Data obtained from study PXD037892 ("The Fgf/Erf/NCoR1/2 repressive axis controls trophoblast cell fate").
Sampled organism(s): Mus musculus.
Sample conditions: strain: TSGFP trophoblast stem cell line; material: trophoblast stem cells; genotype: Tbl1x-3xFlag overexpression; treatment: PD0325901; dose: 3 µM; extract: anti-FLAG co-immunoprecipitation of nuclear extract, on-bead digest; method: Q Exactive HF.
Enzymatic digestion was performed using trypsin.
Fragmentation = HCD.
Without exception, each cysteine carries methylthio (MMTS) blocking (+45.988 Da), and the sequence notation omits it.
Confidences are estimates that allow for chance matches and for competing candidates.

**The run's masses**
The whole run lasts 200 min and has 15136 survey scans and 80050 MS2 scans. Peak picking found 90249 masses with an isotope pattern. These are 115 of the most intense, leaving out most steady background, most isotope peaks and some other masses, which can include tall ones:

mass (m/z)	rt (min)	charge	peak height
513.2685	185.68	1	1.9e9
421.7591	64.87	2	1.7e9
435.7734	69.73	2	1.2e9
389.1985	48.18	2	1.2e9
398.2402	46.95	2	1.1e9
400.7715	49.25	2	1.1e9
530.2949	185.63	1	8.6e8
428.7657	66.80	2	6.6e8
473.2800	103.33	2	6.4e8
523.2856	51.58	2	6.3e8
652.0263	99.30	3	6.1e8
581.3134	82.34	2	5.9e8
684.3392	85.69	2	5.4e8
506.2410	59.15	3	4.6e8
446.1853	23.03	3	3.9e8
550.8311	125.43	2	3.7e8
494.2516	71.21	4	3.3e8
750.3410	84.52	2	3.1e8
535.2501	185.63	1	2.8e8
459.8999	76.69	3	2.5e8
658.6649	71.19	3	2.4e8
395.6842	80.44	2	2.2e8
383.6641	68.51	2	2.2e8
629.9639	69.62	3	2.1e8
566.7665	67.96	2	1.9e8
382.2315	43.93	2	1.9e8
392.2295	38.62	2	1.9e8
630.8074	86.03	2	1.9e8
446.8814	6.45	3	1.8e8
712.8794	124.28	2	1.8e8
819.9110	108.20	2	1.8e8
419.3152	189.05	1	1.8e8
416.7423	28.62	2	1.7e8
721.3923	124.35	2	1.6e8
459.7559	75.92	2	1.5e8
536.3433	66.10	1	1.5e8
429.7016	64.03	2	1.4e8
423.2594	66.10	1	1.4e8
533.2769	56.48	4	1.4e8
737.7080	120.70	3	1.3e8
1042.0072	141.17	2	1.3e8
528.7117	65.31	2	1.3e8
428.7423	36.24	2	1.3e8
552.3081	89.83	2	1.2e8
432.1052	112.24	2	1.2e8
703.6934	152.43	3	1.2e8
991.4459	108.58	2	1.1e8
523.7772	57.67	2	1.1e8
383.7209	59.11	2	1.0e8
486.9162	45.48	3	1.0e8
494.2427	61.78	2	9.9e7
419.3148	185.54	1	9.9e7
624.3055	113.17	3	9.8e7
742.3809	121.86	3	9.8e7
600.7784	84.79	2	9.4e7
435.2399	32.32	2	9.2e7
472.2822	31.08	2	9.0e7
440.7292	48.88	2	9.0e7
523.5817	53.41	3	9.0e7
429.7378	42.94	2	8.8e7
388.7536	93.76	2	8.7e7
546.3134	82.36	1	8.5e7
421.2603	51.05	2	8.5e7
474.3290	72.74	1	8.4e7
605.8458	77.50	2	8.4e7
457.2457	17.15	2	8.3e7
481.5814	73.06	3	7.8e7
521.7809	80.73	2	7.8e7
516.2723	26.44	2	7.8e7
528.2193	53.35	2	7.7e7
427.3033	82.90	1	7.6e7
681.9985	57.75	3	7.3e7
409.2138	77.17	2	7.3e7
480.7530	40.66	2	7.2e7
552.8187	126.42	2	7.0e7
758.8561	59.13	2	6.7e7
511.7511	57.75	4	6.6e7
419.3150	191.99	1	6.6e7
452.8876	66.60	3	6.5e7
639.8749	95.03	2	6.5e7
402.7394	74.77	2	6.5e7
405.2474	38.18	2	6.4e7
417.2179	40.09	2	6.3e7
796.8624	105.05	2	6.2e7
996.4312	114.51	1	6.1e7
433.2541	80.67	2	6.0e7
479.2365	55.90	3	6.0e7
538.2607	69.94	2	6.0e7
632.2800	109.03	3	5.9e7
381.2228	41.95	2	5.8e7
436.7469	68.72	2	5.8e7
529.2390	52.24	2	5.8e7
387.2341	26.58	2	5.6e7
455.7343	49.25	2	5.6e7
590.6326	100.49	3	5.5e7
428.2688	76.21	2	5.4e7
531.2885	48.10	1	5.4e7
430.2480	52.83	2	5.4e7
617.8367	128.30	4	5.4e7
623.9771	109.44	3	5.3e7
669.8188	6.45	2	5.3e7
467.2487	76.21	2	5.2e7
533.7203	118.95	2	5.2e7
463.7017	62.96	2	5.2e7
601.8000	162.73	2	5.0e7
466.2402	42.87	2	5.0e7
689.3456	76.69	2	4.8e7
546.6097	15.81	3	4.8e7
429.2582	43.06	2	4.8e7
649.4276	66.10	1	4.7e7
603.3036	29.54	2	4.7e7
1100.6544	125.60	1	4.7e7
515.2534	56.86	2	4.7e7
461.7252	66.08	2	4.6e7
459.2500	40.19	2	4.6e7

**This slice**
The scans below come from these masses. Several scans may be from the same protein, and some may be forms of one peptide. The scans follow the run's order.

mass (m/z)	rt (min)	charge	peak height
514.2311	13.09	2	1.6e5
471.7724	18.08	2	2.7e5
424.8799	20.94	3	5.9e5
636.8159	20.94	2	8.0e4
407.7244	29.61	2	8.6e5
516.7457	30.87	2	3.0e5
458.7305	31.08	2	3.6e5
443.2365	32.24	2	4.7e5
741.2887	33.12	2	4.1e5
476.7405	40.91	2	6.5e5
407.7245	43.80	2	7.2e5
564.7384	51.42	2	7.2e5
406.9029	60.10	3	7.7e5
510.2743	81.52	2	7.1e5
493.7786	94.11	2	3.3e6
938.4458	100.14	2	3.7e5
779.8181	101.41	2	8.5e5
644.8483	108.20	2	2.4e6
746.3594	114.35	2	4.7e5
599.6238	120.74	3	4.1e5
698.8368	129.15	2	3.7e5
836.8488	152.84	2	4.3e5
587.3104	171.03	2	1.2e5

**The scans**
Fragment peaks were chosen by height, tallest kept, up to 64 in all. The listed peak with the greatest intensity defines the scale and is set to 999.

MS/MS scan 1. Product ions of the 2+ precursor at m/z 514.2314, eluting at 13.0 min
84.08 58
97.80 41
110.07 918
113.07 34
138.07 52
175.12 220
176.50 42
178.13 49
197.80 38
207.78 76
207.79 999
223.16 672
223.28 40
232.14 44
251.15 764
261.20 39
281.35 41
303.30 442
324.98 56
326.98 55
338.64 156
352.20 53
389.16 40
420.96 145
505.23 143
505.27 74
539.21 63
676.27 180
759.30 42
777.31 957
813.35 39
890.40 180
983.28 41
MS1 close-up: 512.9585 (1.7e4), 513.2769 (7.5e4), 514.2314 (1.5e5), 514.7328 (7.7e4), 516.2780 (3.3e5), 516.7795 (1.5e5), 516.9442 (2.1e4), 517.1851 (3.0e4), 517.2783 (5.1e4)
ID: HLTHCQSR, high, 99%
Protein: Chromosome alignment-maintaining phosphoprotein 1 (Champ1, Q8K327)
Identified fragments:
777.31,y6
110.07,Imm-H
251.15,b2
223.16,a2
175.12,y1
676.27,y5
890.40,y7
338.64,y5 2+
505.23,precursor-H2O 2+
539.21,y4
352.20,b3
759.30,y6-H2O
389.16,y6 2+

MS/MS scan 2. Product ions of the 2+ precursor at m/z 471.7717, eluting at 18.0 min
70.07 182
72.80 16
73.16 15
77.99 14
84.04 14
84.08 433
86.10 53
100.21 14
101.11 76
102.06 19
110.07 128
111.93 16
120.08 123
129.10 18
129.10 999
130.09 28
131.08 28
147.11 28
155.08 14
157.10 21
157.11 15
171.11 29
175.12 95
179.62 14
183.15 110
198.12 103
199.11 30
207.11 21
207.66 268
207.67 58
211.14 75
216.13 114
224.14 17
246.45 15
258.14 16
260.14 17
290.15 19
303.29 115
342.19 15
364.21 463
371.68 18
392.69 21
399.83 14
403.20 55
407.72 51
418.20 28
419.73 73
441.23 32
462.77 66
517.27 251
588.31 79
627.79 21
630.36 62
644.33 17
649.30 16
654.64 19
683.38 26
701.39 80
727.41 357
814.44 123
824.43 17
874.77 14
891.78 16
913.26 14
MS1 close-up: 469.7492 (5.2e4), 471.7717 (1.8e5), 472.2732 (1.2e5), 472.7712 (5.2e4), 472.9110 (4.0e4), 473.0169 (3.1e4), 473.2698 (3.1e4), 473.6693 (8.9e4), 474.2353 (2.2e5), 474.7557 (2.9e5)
ID: KSPIVNER, high, 99%
Protein: Serine/threonine-protein kinase PRP4 homolog (Prp4k, Q61136)
Identified fragments:
364.21,y6 2+
84.08,Imm-K-NH3
727.41,y6
517.27,y4
70.07,Imm-P
814.44,y7
216.13,b2
198.12,b2-H2O
175.12,y1
101.11,a1
462.77,precursor-H2O 2+
630.36,y5
86.10,Imm-L/I
407.72,y7 2+
199.11,b2-NH3
418.20,y3
102.06,Imm-E
157.11,y1-H2O
84.04,Imm-E-H2O

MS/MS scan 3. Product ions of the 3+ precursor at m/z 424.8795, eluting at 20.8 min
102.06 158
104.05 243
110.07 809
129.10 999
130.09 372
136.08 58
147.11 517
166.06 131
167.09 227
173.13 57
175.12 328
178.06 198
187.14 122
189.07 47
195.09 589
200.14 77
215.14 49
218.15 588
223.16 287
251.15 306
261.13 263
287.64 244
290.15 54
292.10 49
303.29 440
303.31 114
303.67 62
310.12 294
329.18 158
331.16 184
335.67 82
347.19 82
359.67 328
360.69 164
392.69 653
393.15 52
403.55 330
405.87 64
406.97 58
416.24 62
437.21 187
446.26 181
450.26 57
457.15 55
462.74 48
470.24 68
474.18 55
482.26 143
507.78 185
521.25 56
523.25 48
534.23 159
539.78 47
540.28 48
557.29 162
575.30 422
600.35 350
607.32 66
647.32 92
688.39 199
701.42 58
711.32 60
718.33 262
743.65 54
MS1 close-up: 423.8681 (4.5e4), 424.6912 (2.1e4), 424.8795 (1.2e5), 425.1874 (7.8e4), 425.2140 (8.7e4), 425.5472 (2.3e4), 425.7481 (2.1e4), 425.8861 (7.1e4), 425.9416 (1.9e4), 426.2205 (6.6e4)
ID: GHDM(ox)KIEVEAK, high, 99%
Protein: Pregnancy zone protein (Pzp, Q61838)
Identified fragments:
129.10,y1-H2O
110.07,Imm-H
195.09,b2
218.15,y2
147.11,y1
575.30,y5
130.09,y1-NH3
403.55,precursor-CH4SO 3+
310.12,b3
104.05,Imm-M
167.09,a2
688.39,y6
507.78,y9-CH4SO 2+
446.26,y4
557.29,y5-H2O
329.18,y3-H2O
102.06,Imm-E
482.26,y8 2+
347.19,y3
200.14,y2-H2O
405.87,y10 3+
450.26,y8-CH4SO 2+
521.25,b5-CH4SO
457.15,b4
393.15,b4-CH4SO
292.10,b3-H2O
540.28,y9 2+ isotope
539.78,y9 2+

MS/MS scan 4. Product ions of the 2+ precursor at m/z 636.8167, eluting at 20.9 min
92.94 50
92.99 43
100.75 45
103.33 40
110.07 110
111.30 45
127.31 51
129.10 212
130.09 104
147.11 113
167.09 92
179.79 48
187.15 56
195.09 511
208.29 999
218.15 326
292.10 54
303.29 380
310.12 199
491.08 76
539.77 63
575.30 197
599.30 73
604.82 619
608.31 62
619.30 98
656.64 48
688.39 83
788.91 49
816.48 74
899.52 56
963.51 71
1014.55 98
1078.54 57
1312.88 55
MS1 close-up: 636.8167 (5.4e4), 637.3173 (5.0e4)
The same neutral mass as scan 3, in a different charge state and at about the same time. Recurring here: that scan's b2, b3, y1, y2, y5, y6 and y9 2+.
ID: GHDM(ox)KIEVEAK, high, 99%
Protein: Pregnancy zone protein (Pzp, Q61838)
Identified fragments:
604.82,precursor-CH4SO 2+
195.09,b2
218.15,y2
129.10,y1-H2O
310.12,b3
575.30,y5
147.11,y1
110.07,Imm-H
130.09,y1-NH3
1014.55,y9-CH4SO
167.09,a2
688.39,y6
816.48,y7
599.30,y10-H2O 2+
963.51,y8
539.77,y9 2+
608.31,y10 2+
1078.54,y9
899.52,y8-CH4SO
292.10,b3-H2O

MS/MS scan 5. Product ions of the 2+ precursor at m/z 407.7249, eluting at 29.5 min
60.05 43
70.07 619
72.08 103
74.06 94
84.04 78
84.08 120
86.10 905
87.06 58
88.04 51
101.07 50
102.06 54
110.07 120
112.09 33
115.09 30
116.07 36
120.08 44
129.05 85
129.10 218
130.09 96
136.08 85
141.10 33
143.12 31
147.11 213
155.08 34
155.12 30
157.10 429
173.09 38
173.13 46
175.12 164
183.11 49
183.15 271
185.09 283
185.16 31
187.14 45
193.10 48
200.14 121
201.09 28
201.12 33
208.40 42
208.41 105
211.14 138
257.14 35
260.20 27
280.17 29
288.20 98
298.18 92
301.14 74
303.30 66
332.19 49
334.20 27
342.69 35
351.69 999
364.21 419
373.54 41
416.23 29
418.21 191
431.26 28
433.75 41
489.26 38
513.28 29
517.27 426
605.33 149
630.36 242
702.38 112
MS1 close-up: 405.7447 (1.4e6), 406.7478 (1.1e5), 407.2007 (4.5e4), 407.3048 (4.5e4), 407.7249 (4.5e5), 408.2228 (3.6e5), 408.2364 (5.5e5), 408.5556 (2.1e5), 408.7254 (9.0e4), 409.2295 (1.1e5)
Against scan 2, the neutral mass is about 128.09 Da lighter. The peaks in common include scan 2's y1, y3, y4, y5 and y6 2+.
ID: SPIVNER, fairly high, 95%
Protein: Serine/threonine-protein kinase PRP4 homolog (Prp4k, Q61136)
Identified fragments:
86.10,Imm-L/I
70.07,Imm-P
157.10,a2
517.27,y4
364.21,y6 2+
185.09,b2
183.15,internal PI-CO
630.36,y5
418.21,y3
175.12,y1
211.14,internal PI
72.08,Imm-V
298.18,b3
84.04,Imm-E-H2O
87.06,Imm-N
102.06,Imm-E
60.05,a1
112.09,Imm-R-NH3
280.17,b3-H2O

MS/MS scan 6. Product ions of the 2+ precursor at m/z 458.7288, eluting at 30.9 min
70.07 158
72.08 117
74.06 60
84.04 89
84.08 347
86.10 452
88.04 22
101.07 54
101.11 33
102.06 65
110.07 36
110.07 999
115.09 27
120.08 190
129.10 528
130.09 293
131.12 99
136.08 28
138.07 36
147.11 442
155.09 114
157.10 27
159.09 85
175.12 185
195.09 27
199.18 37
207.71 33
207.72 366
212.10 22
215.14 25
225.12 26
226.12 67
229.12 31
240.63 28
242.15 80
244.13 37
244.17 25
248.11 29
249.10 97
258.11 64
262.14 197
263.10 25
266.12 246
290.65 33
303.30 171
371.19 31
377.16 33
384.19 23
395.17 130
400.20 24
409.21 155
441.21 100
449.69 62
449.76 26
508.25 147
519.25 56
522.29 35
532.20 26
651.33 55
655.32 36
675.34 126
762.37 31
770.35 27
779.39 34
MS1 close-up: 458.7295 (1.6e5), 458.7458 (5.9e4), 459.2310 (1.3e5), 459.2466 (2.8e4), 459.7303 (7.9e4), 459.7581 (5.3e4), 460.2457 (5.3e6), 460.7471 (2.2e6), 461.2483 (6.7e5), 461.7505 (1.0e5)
ID: HQEIFDK, high, 99%
Protein: Dedicator of cytokinesis protein 1 (Dock1, Q8BUR4)
Identified fragments:
110.07,Imm-H
129.10,y1-H2O
86.10,Imm-L/I
147.11,y1
84.08,Imm-K-NH3
130.09,y1-NH3
266.12,b2
262.14,y2
120.08,Imm-F
409.21,y3
508.25,b4
395.17,b3
249.10,b2-NH3
84.04,Imm-E-H2O
102.06,Imm-E
258.11,internal QE
651.33,y5
101.07,Imm-Q
244.13,y2-H2O
655.32,b5
522.29,y4
779.39,y6
101.11,Imm-K
377.16,b3-H2O
762.37,y6-NH3
371.19,internal QEI
248.11,b2-H2O
770.35,b6
263.10,internal FD
88.04,Imm-D

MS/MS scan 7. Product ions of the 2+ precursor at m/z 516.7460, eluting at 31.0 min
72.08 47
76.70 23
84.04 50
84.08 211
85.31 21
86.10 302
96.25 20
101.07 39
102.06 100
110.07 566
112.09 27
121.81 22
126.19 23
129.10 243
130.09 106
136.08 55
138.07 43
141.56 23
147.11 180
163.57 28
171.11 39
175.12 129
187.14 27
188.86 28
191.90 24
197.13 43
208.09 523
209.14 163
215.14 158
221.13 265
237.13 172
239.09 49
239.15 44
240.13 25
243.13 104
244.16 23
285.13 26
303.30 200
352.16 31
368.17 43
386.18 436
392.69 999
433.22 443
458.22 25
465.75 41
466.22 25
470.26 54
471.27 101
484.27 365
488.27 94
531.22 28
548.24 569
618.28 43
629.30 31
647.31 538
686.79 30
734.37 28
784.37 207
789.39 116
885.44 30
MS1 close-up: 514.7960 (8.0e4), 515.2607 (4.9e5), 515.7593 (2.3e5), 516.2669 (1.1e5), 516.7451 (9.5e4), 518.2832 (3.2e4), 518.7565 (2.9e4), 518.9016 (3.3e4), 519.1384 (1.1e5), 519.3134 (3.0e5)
ID: TFHVN(deam)SGNR, high, 98%
Protein: Pregnancy zone protein (Pzp, Q61838)
Identified fragments:
392.69,y7 2+
548.24,y5
110.07,Imm-H
647.31,y6
433.22,y4
386.18,b3
221.13,a2
784.37,y7
237.13,internal HV
209.14,internal HV-CO
175.12,y1
72.08,Imm-V
368.17,b3-H2O
629.30,y6-H2O
352.16,internal HVN(deam)
531.22,y5-NH3
112.09,Imm-R-NH3
285.13,internal FH
466.22,y8 2+

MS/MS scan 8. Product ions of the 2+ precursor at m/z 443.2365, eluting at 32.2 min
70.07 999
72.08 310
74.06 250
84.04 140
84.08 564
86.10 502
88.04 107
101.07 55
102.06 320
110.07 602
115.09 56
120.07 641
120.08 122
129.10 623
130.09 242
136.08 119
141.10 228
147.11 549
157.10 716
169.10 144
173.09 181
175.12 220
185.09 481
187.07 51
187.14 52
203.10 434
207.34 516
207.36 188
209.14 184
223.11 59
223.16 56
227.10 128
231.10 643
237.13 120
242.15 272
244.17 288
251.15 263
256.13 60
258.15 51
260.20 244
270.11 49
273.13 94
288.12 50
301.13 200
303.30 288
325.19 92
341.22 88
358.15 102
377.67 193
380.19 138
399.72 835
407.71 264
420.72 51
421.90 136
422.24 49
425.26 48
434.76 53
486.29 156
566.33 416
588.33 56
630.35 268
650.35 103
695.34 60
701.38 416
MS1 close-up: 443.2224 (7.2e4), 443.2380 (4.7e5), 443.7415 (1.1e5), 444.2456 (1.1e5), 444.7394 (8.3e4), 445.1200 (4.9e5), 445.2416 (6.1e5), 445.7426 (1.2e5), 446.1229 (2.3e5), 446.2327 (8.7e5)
ID: SPAGSPELK, high, 99%
Protein: Chromosome alignment-maintaining phosphoprotein 1 (Champ1, Q8K327)
Identified fragments:
70.07,Imm-P
399.72,y8 2+
157.10,a2
129.10,y1-H2O
84.08,Imm-K-NH3
147.11,y1
86.10,Imm-L/I
185.09,b2
701.38,y7
102.06,Imm-E
630.35,y6
260.20,y2
130.09,y1-NH3
486.29,y4
84.04,Imm-E-H2O
256.13,b3

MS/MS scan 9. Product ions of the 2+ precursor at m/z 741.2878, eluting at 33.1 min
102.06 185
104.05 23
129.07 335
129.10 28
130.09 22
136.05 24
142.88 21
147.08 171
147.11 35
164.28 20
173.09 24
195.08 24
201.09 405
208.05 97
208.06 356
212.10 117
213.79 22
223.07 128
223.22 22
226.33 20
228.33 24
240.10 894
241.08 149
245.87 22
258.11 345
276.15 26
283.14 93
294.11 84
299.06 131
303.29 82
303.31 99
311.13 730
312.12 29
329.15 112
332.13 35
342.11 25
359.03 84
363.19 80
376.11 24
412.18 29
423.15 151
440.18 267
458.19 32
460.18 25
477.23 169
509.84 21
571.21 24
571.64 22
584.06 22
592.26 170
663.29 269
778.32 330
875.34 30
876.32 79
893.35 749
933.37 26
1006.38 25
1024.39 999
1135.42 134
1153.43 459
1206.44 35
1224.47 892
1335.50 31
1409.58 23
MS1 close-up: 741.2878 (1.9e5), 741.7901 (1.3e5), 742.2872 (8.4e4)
ID: EQAEMDDADNSEK, high, 99%
Protein: Serine/threonine-protein kinase PRP4 homolog (Prp4k, Q61136)
Identified fragments:
1024.39,y9
240.10,b2-H2O
1224.47,y11
893.35,y8
311.13,b3-H2O
1153.43,y10
201.09,internal AE
258.11,b2
778.32,y7
663.29,y6
440.18,b4-H2O
102.06,a1
592.26,y5
477.23,y4
241.08,b2-NH3
1135.42,y10-H2O
329.15,b3
363.19,y3
876.32,y8-NH3
332.13,internal AEM
147.11,y1
458.19,b4
1335.50,y12-NH3
875.34,y8-H2O
312.12,b3-NH3
129.10,y1-H2O
276.15,y2
1006.38,y9-H2O
173.09,internal AE-CO
376.11,internal EMD
571.21,b5-H2O
104.05,Imm-M
130.09,y1-NH3

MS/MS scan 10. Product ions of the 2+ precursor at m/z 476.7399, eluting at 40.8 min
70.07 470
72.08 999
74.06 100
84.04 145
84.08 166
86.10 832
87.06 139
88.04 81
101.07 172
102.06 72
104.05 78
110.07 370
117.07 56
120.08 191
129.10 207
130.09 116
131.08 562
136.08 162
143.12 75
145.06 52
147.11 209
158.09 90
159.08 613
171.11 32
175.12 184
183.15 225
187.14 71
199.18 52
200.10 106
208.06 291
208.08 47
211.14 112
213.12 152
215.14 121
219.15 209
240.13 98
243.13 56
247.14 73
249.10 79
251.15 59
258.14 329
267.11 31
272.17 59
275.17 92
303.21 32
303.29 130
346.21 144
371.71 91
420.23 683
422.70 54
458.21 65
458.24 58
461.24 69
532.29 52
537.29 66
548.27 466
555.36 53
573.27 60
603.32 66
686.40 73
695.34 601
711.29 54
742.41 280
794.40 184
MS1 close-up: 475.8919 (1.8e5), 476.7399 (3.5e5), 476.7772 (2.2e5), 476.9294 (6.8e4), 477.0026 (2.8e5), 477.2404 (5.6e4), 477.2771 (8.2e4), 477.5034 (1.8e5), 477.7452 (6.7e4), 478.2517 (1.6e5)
ID: SAVFSDAQK, high, 99%
Protein: Chromosome alignment-maintaining phosphoprotein 1 (Champ1, Q8K327)
Identified fragments:
72.08,Imm-V
159.08,b2
695.34,y6
131.08,a2
548.27,y5
258.14,b3
147.11,y1
129.10,y1-H2O
120.08,Imm-F
794.40,y7
101.07,Imm-Q
84.08,Imm-K-NH3
84.04,Imm-Q-NH3
346.21,y3
130.09,y1-NH3
240.13,b3-H2O
275.17,y2
88.04,Imm-D
461.24,y4

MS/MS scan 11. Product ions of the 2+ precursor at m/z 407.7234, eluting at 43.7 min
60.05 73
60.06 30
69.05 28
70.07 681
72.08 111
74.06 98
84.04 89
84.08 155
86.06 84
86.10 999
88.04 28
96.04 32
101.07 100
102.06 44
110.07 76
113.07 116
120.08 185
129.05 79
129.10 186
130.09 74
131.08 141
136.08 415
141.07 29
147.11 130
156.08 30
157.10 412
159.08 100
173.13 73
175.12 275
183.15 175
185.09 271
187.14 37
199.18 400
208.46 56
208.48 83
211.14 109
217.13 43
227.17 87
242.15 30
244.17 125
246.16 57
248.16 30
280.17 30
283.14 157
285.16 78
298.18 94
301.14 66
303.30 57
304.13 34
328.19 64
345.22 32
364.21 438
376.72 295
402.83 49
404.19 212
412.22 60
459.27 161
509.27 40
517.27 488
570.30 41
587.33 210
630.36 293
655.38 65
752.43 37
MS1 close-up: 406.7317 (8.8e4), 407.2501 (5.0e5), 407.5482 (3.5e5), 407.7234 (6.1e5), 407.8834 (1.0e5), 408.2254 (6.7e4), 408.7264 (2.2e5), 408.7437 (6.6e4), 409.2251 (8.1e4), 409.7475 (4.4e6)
ID: SPLLNDR, fairly high, 95%
Protein: Serine/threonine-protein kinase PRP4 homolog (Prp4k, Q61136)
Identified fragments:
86.10,Imm-L/I
70.07,Imm-P
517.27,y4
364.21,y6 2+
157.10,a2
199.18,internal LL-CO
630.36,y5
175.12,y1
185.09,b2
404.19,y3
183.15,internal PL-CO
211.14,internal PL
298.18,b3
227.17,internal LL
60.05,a1
280.17,b3-H2O
88.04,Imm-D

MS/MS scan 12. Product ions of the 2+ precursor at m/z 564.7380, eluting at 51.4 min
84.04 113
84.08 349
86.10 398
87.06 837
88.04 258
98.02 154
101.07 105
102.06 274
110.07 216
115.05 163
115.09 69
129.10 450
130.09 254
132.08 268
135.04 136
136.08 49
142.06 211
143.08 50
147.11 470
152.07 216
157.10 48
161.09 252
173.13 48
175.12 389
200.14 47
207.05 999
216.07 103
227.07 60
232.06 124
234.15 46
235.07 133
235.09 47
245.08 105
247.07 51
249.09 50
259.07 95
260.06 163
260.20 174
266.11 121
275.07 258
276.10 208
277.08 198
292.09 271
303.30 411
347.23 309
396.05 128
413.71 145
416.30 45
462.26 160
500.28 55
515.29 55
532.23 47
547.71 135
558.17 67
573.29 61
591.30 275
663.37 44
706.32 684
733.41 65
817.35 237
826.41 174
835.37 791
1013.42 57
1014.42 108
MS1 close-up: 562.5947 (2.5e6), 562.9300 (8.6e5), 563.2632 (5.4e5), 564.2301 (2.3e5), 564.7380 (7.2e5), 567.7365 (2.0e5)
ID: no confident match

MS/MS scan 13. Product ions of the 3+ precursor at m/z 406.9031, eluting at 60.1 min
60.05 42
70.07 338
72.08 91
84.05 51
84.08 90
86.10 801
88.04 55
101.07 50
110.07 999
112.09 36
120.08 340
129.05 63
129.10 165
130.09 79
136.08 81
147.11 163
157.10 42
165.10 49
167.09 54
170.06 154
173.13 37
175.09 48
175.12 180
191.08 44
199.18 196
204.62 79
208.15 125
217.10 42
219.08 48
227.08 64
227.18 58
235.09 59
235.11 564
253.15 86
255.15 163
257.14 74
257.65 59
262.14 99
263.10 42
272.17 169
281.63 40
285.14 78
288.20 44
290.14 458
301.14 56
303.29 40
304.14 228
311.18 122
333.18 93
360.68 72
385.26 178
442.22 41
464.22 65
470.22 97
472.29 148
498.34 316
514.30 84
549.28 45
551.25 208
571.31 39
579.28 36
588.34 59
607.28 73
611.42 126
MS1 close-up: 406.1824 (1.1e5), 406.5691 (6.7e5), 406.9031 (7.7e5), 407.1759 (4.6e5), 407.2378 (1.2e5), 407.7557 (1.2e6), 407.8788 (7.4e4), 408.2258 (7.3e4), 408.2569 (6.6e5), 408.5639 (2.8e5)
ID: HFQGHLLLPR via the M+1 peak, fairly high, 90% or RPGPPLSPEIR, very low, 5%
The evidence is split between these peptides.
Protein: MAX gene-associated protein (Mga, A2AWL7)
Identified fragments for the first candidate:
110.07,Imm-H
86.10,Imm-L/I
120.08,Imm-F
70.07,Imm-P
498.34,y4
304.14,b5 2+
199.18,internal LL-CO
175.12,y1
385.26,y3
272.17,y2
255.15,y2-NH3
611.42,y5
470.22,b4
285.14,b2
257.14,a2
607.28,b5
360.68,b6 2+
227.18,internal LL
84.05,Imm-Q-NH3
101.07,Imm-Q
442.22,a4
112.09,Imm-R-NH3
579.28,a5

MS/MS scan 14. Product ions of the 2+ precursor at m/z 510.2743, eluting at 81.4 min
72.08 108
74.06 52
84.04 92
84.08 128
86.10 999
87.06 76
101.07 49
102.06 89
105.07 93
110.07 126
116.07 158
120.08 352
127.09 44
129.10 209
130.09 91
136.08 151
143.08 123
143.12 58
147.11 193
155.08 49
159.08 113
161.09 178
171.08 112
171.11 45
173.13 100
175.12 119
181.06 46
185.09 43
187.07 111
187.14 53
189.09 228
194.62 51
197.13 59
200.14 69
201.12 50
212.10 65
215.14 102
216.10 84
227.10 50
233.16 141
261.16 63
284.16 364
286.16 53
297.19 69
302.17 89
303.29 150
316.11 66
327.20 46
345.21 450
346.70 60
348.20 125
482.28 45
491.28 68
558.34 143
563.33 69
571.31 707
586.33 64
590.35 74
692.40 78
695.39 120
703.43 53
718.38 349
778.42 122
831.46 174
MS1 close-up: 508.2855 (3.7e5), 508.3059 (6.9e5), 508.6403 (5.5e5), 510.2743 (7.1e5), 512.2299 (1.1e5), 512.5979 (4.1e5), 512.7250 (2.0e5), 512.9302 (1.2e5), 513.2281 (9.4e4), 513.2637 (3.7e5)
ID: STLFPEPTK, high, 99%
Protein: Chromosome alignment-maintaining phosphoprotein 1 (Champ1, Q8K327)
Identified fragments:
86.10,Imm-L/I
571.31,y5
345.21,y3
284.16,b3-H2O
120.08,Imm-F
718.38,y6
189.09,b2
129.10,y1-H2O
147.11,y1
161.09,a2
831.46,y7
233.16,internal LF-CO
84.08,Imm-K-NH3
171.08,b2-H2O
215.14,internal TL
84.04,Imm-E-H2O
130.09,y1-NH3
302.17,b3
102.06,Imm-E
261.16,internal LF
197.13,internal TL-H2O
187.14,internal TL-CO
286.16,y5 2+
74.06,Imm-T
227.10,internal PE
327.20,y3-H2O

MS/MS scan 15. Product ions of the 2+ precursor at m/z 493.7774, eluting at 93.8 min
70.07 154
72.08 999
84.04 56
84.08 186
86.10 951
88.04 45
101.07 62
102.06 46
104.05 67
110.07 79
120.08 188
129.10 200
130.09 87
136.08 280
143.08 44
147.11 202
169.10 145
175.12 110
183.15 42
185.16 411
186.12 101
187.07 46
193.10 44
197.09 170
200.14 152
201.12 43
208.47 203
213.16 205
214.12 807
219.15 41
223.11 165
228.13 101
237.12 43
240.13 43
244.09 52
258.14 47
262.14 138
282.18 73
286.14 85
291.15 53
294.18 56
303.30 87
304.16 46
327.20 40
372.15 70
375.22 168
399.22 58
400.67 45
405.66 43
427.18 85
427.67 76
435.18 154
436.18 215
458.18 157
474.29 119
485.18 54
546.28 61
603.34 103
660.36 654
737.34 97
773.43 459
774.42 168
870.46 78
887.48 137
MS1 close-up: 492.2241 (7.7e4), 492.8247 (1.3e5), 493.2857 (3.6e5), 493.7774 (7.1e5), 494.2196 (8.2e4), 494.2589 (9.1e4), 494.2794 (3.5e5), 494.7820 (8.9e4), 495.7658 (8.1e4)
ID: VNIGEVLDK, high, 99%
Protein: Serine/threonine-protein kinase PRP4 homolog (Prp4k, Q61136)
Identified fragments:
72.08,Imm-V
86.10,Imm-L/I
214.12,b2
660.36,y6
773.43,y7
185.16,internal VL-CO
213.16,internal VL
147.11,y1
129.10,y1-H2O
84.08,Imm-K-NH3
197.09,b2-NH3
375.22,y3
200.14,internal NI-CO
262.14,y2
887.48,y8
474.29,y4
603.34,y5
228.13,internal NI
186.12,a2
130.09,y1-NH3
286.14,internal GEV
870.46,y8-NH3
399.22,internal IGEV
84.04,Imm-E-H2O
102.06,Imm-E
187.07,internal GE
88.04,Imm-D
327.20,b3

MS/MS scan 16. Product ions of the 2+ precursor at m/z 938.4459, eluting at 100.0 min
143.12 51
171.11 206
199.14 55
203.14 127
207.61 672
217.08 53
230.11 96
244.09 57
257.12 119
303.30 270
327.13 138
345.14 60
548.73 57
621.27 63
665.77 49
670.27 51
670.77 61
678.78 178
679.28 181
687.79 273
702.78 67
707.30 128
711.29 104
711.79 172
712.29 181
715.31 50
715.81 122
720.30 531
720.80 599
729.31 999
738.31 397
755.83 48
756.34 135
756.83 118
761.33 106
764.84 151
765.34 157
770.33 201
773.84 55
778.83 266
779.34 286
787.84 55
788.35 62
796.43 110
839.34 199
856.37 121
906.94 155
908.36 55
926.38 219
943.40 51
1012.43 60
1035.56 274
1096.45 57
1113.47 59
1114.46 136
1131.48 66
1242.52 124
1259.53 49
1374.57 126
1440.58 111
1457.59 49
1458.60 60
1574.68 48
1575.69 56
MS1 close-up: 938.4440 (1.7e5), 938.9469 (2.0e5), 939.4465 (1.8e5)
ID: QQNSHGGFSSTQDTVVAL, high, 99%
Protein: Pregnancy zone protein (Pzp, Q61838) (or a close relative)
Identified fragments:
729.31,b14-H2O 2+
738.31,b14 2+
779.34,b15-NH3 2+
687.79,b13 2+
778.83,b15-H2O 2+
926.38,b9-NH3
171.11,internal VA
839.34,b8-NH3
679.28,b13-NH3 2+
678.78,b13-H2O 2+
327.13,internal TQD-H2O
1114.46,b11-NH3
203.14,y2
1374.57,b13
1242.52,b12-NH3
856.37,b8
257.12,b2
230.11,internal TQ
1131.48,b11
621.27,b12-H2O 2+
788.35,b15 2+ isotope
1458.60,b14-NH3
1012.43,b10-H2O
345.14,internal TQD
1113.47,b11-H2O
244.09,internal QD
1575.69,b15 isotope
199.14,internal VV
787.84,b15 2+
217.08,internal DT
943.40,b9
143.12,internal VA-CO
1457.59,b14-H2O
1259.53,b12
1574.68,b15

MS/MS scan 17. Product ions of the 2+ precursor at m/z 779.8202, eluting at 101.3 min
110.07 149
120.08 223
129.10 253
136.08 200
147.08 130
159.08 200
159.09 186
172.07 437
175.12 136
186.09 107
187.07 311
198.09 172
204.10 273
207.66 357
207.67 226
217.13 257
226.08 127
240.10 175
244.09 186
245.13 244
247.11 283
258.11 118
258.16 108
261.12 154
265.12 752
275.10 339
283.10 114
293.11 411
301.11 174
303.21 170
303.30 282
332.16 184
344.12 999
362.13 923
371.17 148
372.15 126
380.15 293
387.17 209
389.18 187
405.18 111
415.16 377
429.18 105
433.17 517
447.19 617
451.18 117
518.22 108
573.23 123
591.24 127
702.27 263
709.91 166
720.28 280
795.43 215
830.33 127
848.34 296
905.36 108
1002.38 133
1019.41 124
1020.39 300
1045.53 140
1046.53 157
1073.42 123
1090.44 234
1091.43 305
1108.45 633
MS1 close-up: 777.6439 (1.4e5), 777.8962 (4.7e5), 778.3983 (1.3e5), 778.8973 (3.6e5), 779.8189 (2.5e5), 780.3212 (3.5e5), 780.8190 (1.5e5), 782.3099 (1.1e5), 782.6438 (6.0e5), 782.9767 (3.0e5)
ID: EYSAPFSDGSEQGNA, high, 99%
Protein: Pregnancy zone protein (Pzp, Q61838)
Identified fragments:
362.13,b3-H2O
265.12,a2
1108.45,y11
447.19,internal PFSD
433.17,b4-H2O
293.11,b2
275.10,b2-H2O
187.07,y2-NH3
1091.43,y11-NH3
380.15,b3
204.10,y2
1090.44,y11-H2O
120.08,Imm-F
136.08,Imm-Y
389.18,y4
244.09,y3-NH3
332.16,internal PFS
261.12,y3
371.17,y4-H2O
591.24,internal PFSDGS
372.15,y4-NH3
451.18,b4
518.22,y5
186.09,y2-H2O

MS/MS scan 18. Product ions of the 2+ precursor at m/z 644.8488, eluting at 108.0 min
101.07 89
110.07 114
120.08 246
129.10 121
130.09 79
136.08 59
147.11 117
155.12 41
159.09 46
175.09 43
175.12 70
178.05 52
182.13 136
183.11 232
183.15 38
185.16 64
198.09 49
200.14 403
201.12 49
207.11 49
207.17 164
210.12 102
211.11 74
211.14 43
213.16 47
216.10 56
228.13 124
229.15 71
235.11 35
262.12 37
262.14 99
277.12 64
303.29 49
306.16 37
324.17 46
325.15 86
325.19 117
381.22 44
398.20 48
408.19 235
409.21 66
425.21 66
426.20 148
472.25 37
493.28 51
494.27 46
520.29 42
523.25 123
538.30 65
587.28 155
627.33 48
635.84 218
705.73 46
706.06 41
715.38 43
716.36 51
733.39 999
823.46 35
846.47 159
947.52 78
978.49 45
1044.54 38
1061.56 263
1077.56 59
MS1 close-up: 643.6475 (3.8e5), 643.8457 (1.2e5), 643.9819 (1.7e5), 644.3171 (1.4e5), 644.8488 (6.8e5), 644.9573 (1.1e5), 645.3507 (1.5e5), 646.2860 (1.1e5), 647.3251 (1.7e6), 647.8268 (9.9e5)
ID: QVNTLPLNFDK, high, 99%
Protein: Pregnancy zone protein (Pzp, Q61838)
Identified fragments:
733.39,y6
200.14,a2
1061.56,y9
120.08,Imm-F
635.84,precursor-H2O 2+
846.47,y7
587.28,internal PLNFD
426.20,b4-NH3
228.13,b2
523.25,y4
129.10,y1-H2O
147.11,y1
325.19,internal PLN
210.12,b2-H2O
262.14,y2
101.07,a1
325.15,b3-NH3
130.09,y1-NH3
947.52,y8
211.11,b2-NH3
425.21,b4-H2O
409.21,y3
538.30,b5-H2O
216.10,internal NT
716.36,y6-NH3
198.09,internal NT-H2O
324.17,b3-H2O
715.38,y6-H2O
211.14,internal LP
1044.54,y9-NH3
183.15,internal LP-CO
262.12,internal NF
472.25,internal PLNF

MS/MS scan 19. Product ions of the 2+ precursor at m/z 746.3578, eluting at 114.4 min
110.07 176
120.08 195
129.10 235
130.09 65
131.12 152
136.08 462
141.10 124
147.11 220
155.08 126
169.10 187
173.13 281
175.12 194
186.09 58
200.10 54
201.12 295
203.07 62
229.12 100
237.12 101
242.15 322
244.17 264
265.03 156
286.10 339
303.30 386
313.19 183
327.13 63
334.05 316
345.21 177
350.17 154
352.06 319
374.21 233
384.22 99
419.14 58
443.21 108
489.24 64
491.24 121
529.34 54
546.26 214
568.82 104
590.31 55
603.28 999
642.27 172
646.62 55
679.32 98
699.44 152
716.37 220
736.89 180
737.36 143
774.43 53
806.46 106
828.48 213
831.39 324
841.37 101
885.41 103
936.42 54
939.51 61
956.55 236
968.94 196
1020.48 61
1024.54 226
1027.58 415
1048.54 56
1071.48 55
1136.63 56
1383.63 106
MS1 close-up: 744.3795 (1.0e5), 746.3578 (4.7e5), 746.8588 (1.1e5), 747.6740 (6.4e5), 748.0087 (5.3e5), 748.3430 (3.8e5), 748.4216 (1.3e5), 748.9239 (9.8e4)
ID: CDSLAQEGLLATPK, fairly high, 90%
Protein: Chromosome alignment-maintaining phosphoprotein 1 (Champ1, Q8K327)
Identified fragments:
1027.58,y10
352.06,b3
334.05,b3-H2O
244.17,y2
956.55,y9
129.10,y1-H2O
147.11,y1
828.48,y8
313.19,internal LAQ
345.21,y3
265.03,b2
699.44,y7
737.36,precursor-H2O 2+
130.09,y1-NH3
939.51,y9-NH3
529.34,y5

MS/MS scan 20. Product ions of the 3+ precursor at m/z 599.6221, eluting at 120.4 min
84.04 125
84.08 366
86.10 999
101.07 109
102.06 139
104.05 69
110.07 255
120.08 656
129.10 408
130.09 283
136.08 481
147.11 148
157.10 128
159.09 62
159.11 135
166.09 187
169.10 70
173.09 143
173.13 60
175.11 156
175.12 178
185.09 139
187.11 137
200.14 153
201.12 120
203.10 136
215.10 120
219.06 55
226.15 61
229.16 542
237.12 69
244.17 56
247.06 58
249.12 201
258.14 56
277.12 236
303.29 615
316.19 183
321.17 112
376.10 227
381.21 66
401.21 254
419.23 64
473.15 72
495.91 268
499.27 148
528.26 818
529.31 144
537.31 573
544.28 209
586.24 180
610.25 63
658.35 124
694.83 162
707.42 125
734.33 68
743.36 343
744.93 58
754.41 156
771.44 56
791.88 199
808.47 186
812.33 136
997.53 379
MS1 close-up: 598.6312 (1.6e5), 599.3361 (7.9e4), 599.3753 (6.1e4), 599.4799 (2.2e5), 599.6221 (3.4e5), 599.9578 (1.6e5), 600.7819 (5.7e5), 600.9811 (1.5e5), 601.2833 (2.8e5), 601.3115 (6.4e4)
ID: VDPPCELPELEKPER, high, 99%
Protein: Chromosome alignment-maintaining phosphoprotein 1 (Champ1, Q8K327)
Identified fragments:
86.10,Imm-L/I
528.26,y13 3+
997.53,y8
84.08,Imm-K-NH3
743.36,y12 2+
495.91,y12 3+
401.21,y3
376.10,internal PCE
791.88,y13 2+
586.24,internal PPCEL
175.12,y1
694.83,y11 2+
754.41,y6-NH3
499.27,y8 2+
529.31,y4
102.06,Imm-E
187.11,a2
84.04,Imm-E-H2O
658.35,y5
215.10,b2
321.17,y5-NH3 2+
473.15,internal PPCE
771.44,y6

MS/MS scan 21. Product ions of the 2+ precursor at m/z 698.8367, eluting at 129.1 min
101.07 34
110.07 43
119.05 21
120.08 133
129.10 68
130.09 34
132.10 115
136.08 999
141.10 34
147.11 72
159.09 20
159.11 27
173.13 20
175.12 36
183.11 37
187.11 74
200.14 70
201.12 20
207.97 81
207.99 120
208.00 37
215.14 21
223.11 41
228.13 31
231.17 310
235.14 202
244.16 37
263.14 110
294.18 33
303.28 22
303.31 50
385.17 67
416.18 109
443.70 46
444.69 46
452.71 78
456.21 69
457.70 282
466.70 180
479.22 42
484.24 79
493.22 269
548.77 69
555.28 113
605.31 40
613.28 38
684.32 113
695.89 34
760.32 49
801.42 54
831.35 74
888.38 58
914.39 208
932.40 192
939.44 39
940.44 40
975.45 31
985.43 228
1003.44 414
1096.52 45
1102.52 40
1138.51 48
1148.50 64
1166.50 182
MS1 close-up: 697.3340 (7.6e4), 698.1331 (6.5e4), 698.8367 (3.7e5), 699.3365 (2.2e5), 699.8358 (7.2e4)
ID: APSAEVEM(ox)TAYVL, fairly high, 90% or APSAEVEM(ox)TAYVI, very low, 5%
I/L variants: identical fragment masses.
Protein: Pregnancy zone protein (Pzp, Q61838) (or a close relative)
Identified fragments for the first candidate:
136.08,Imm-Y
1003.44,b10
231.17,y2
985.43,b10-H2O
914.39,b9-H2O
235.14,internal YV-CO
932.40,b9
1166.50,b11
132.10,y1
684.32,b7
555.28,b6
263.14,internal YV
484.24,internal PSAEV
831.35,b8
456.21,b5
385.17,internal PSAE
1148.50,b11-H2O
1138.51,a11
940.44,b10-CH4SO isotope
939.44,b10-CH4SO
613.28,internal PSAEVE
141.10,a2
228.13,a3
975.45,a10

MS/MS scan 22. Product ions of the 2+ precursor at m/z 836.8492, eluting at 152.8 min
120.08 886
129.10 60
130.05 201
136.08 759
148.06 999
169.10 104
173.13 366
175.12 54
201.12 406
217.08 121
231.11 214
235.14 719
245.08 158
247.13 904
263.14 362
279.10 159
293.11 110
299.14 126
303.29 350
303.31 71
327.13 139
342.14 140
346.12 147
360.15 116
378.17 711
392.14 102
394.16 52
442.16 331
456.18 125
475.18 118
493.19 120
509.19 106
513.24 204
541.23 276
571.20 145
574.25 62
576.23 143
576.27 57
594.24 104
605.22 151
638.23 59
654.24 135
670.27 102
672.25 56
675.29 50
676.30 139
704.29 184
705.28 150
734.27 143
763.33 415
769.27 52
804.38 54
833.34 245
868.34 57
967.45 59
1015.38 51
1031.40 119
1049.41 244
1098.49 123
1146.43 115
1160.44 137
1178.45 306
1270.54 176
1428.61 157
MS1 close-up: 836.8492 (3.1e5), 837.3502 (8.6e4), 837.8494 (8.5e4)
ID: VYDYYETDEFTVE, high, 99%
Protein: Pregnancy zone protein (Pzp, Q61838)
Identified fragments:
148.06,y1
247.13,y2
120.08,Imm-F
136.08,Imm-Y
235.14,a2
378.17,b3
201.12,internal TV
173.13,internal TV-CO
263.14,b2
442.16,internal YDY
1178.45,b9
541.23,b4
833.34,b6
1049.41,b8
513.24,a4
130.05,y1-H2O
704.29,b5
279.10,internal YD
245.08,internal DE
605.22,internal YDYY
346.12,internal ETD
571.20,internal DYYE
327.13,internal YY
676.30,a5
1160.44,b9-H2O
299.14,internal YY-CO
456.18,internal YYE
217.08,internal TD
493.19,internal TDEF
1031.40,b8-H2O
360.15,b3-H2O
293.11,internal YE
509.19,internal YETD
392.14,internal DEF
394.16,internal YET

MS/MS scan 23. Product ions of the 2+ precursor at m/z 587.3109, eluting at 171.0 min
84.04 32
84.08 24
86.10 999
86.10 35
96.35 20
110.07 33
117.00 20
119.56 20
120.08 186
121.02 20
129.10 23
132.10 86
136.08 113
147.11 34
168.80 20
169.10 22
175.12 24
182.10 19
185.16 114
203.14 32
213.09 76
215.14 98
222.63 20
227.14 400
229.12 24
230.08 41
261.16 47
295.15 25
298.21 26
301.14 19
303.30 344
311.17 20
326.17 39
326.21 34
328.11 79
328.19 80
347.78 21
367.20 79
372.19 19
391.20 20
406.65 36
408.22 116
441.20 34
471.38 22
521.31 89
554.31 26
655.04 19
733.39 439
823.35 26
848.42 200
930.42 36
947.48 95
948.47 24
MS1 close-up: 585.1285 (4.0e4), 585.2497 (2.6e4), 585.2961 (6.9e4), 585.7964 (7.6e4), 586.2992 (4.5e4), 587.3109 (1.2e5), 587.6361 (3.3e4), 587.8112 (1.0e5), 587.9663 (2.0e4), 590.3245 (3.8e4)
ID: (ac)-ALVDPDIFNK, high, 99%
Protein: Mitogen-activated protein kinase kinase kinase kinase 1 (Map4k1, P70218)
Identified fragments:
86.10,Imm-L/I
733.39,y6
227.14,b2
848.42,y7
120.08,Imm-F
408.22,y3
947.48,y8
521.31,y4
328.19,internal LVD
328.11,internal DPD
367.20,y6 2+
213.09,internal DP
261.16,y2
326.17,internal PDI
441.20,internal DPDI
326.21,b3
147.11,y1
298.21,a3
84.08,Imm-K-NH3
229.12,internal DI
129.10,y1-H2O
391.20,y3-NH3

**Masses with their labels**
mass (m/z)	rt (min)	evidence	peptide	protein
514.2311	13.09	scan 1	HLTHCQSR	Champ1
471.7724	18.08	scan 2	KSPIVNER	Prp4k
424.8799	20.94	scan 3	GHDM(ox)KIEVEAK	Pzp
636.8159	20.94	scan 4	GHDM(ox)KIEVEAK	Pzp
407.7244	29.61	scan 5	SPIVNER	Prp4k
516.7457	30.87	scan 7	TFHVN(deam)SGNR	Pzp
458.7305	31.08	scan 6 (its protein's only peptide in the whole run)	HQEIFDK	Dock1 (rests on one peptide)
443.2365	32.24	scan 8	SPAGSPELK	Champ1
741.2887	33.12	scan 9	EQAEMDDADNSEK	Prp4k
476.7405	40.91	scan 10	SAVFSDAQK	Champ1
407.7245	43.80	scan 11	SPLLNDR	Prp4k
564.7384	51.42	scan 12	no label	-
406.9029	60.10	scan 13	HFQGHLLLPR via the M+1 peak	Mga
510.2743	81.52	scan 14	STLFPEPTK	Champ1
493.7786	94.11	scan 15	VNIGEVLDK	Prp4k
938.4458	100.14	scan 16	QQNSHGGFSSTQDTVVAL	Pzp (or a close relative)
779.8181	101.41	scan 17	EYSAPFSDGSEQGNA	Pzp
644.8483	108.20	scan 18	QVNTLPLNFDK	Pzp
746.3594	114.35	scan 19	CDSLAQEGLLATPK	Champ1
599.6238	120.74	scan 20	VDPPCELPELEKPER	Champ1
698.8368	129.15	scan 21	APSAEVEM(ox)TAYVL	Pzp (or a close relative)
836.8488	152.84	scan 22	VYDYYETDEFTVE	Pzp
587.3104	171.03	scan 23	(ac)-ALVDPDIFNK	Map4k1

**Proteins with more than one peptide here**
- Scans 1, 8, 10, 14, 19 and 20: 6 peptides of Chromosome alignment-maintaining phosphoprotein 1 (Champ1, Q8K327). These scans cover residues 187-201, 421-429, 518-526, 556-564, 582-595 and 773-780 of its 802 residues.
- Scans 2, 5, 9, 11 and 15: 5 peptides of Serine/threonine-protein kinase PRP4 homolog (Prp4k, Q61136). These scans cover residues 11-23, 277-284, 368-374 and 677-685 of its 1007 residues.
- Scans 3, 4, 7, 16, 17, 18, 21 and 22: 7 peptides of Pregnancy zone protein (Pzp, Q61838). These scans cover residues 314-324, 1214-1226, 1259-1276, 1307-1315, 1363-1373 and 1468-1495 of its 1495 residues. 2 of the peptides could also come from a close relative.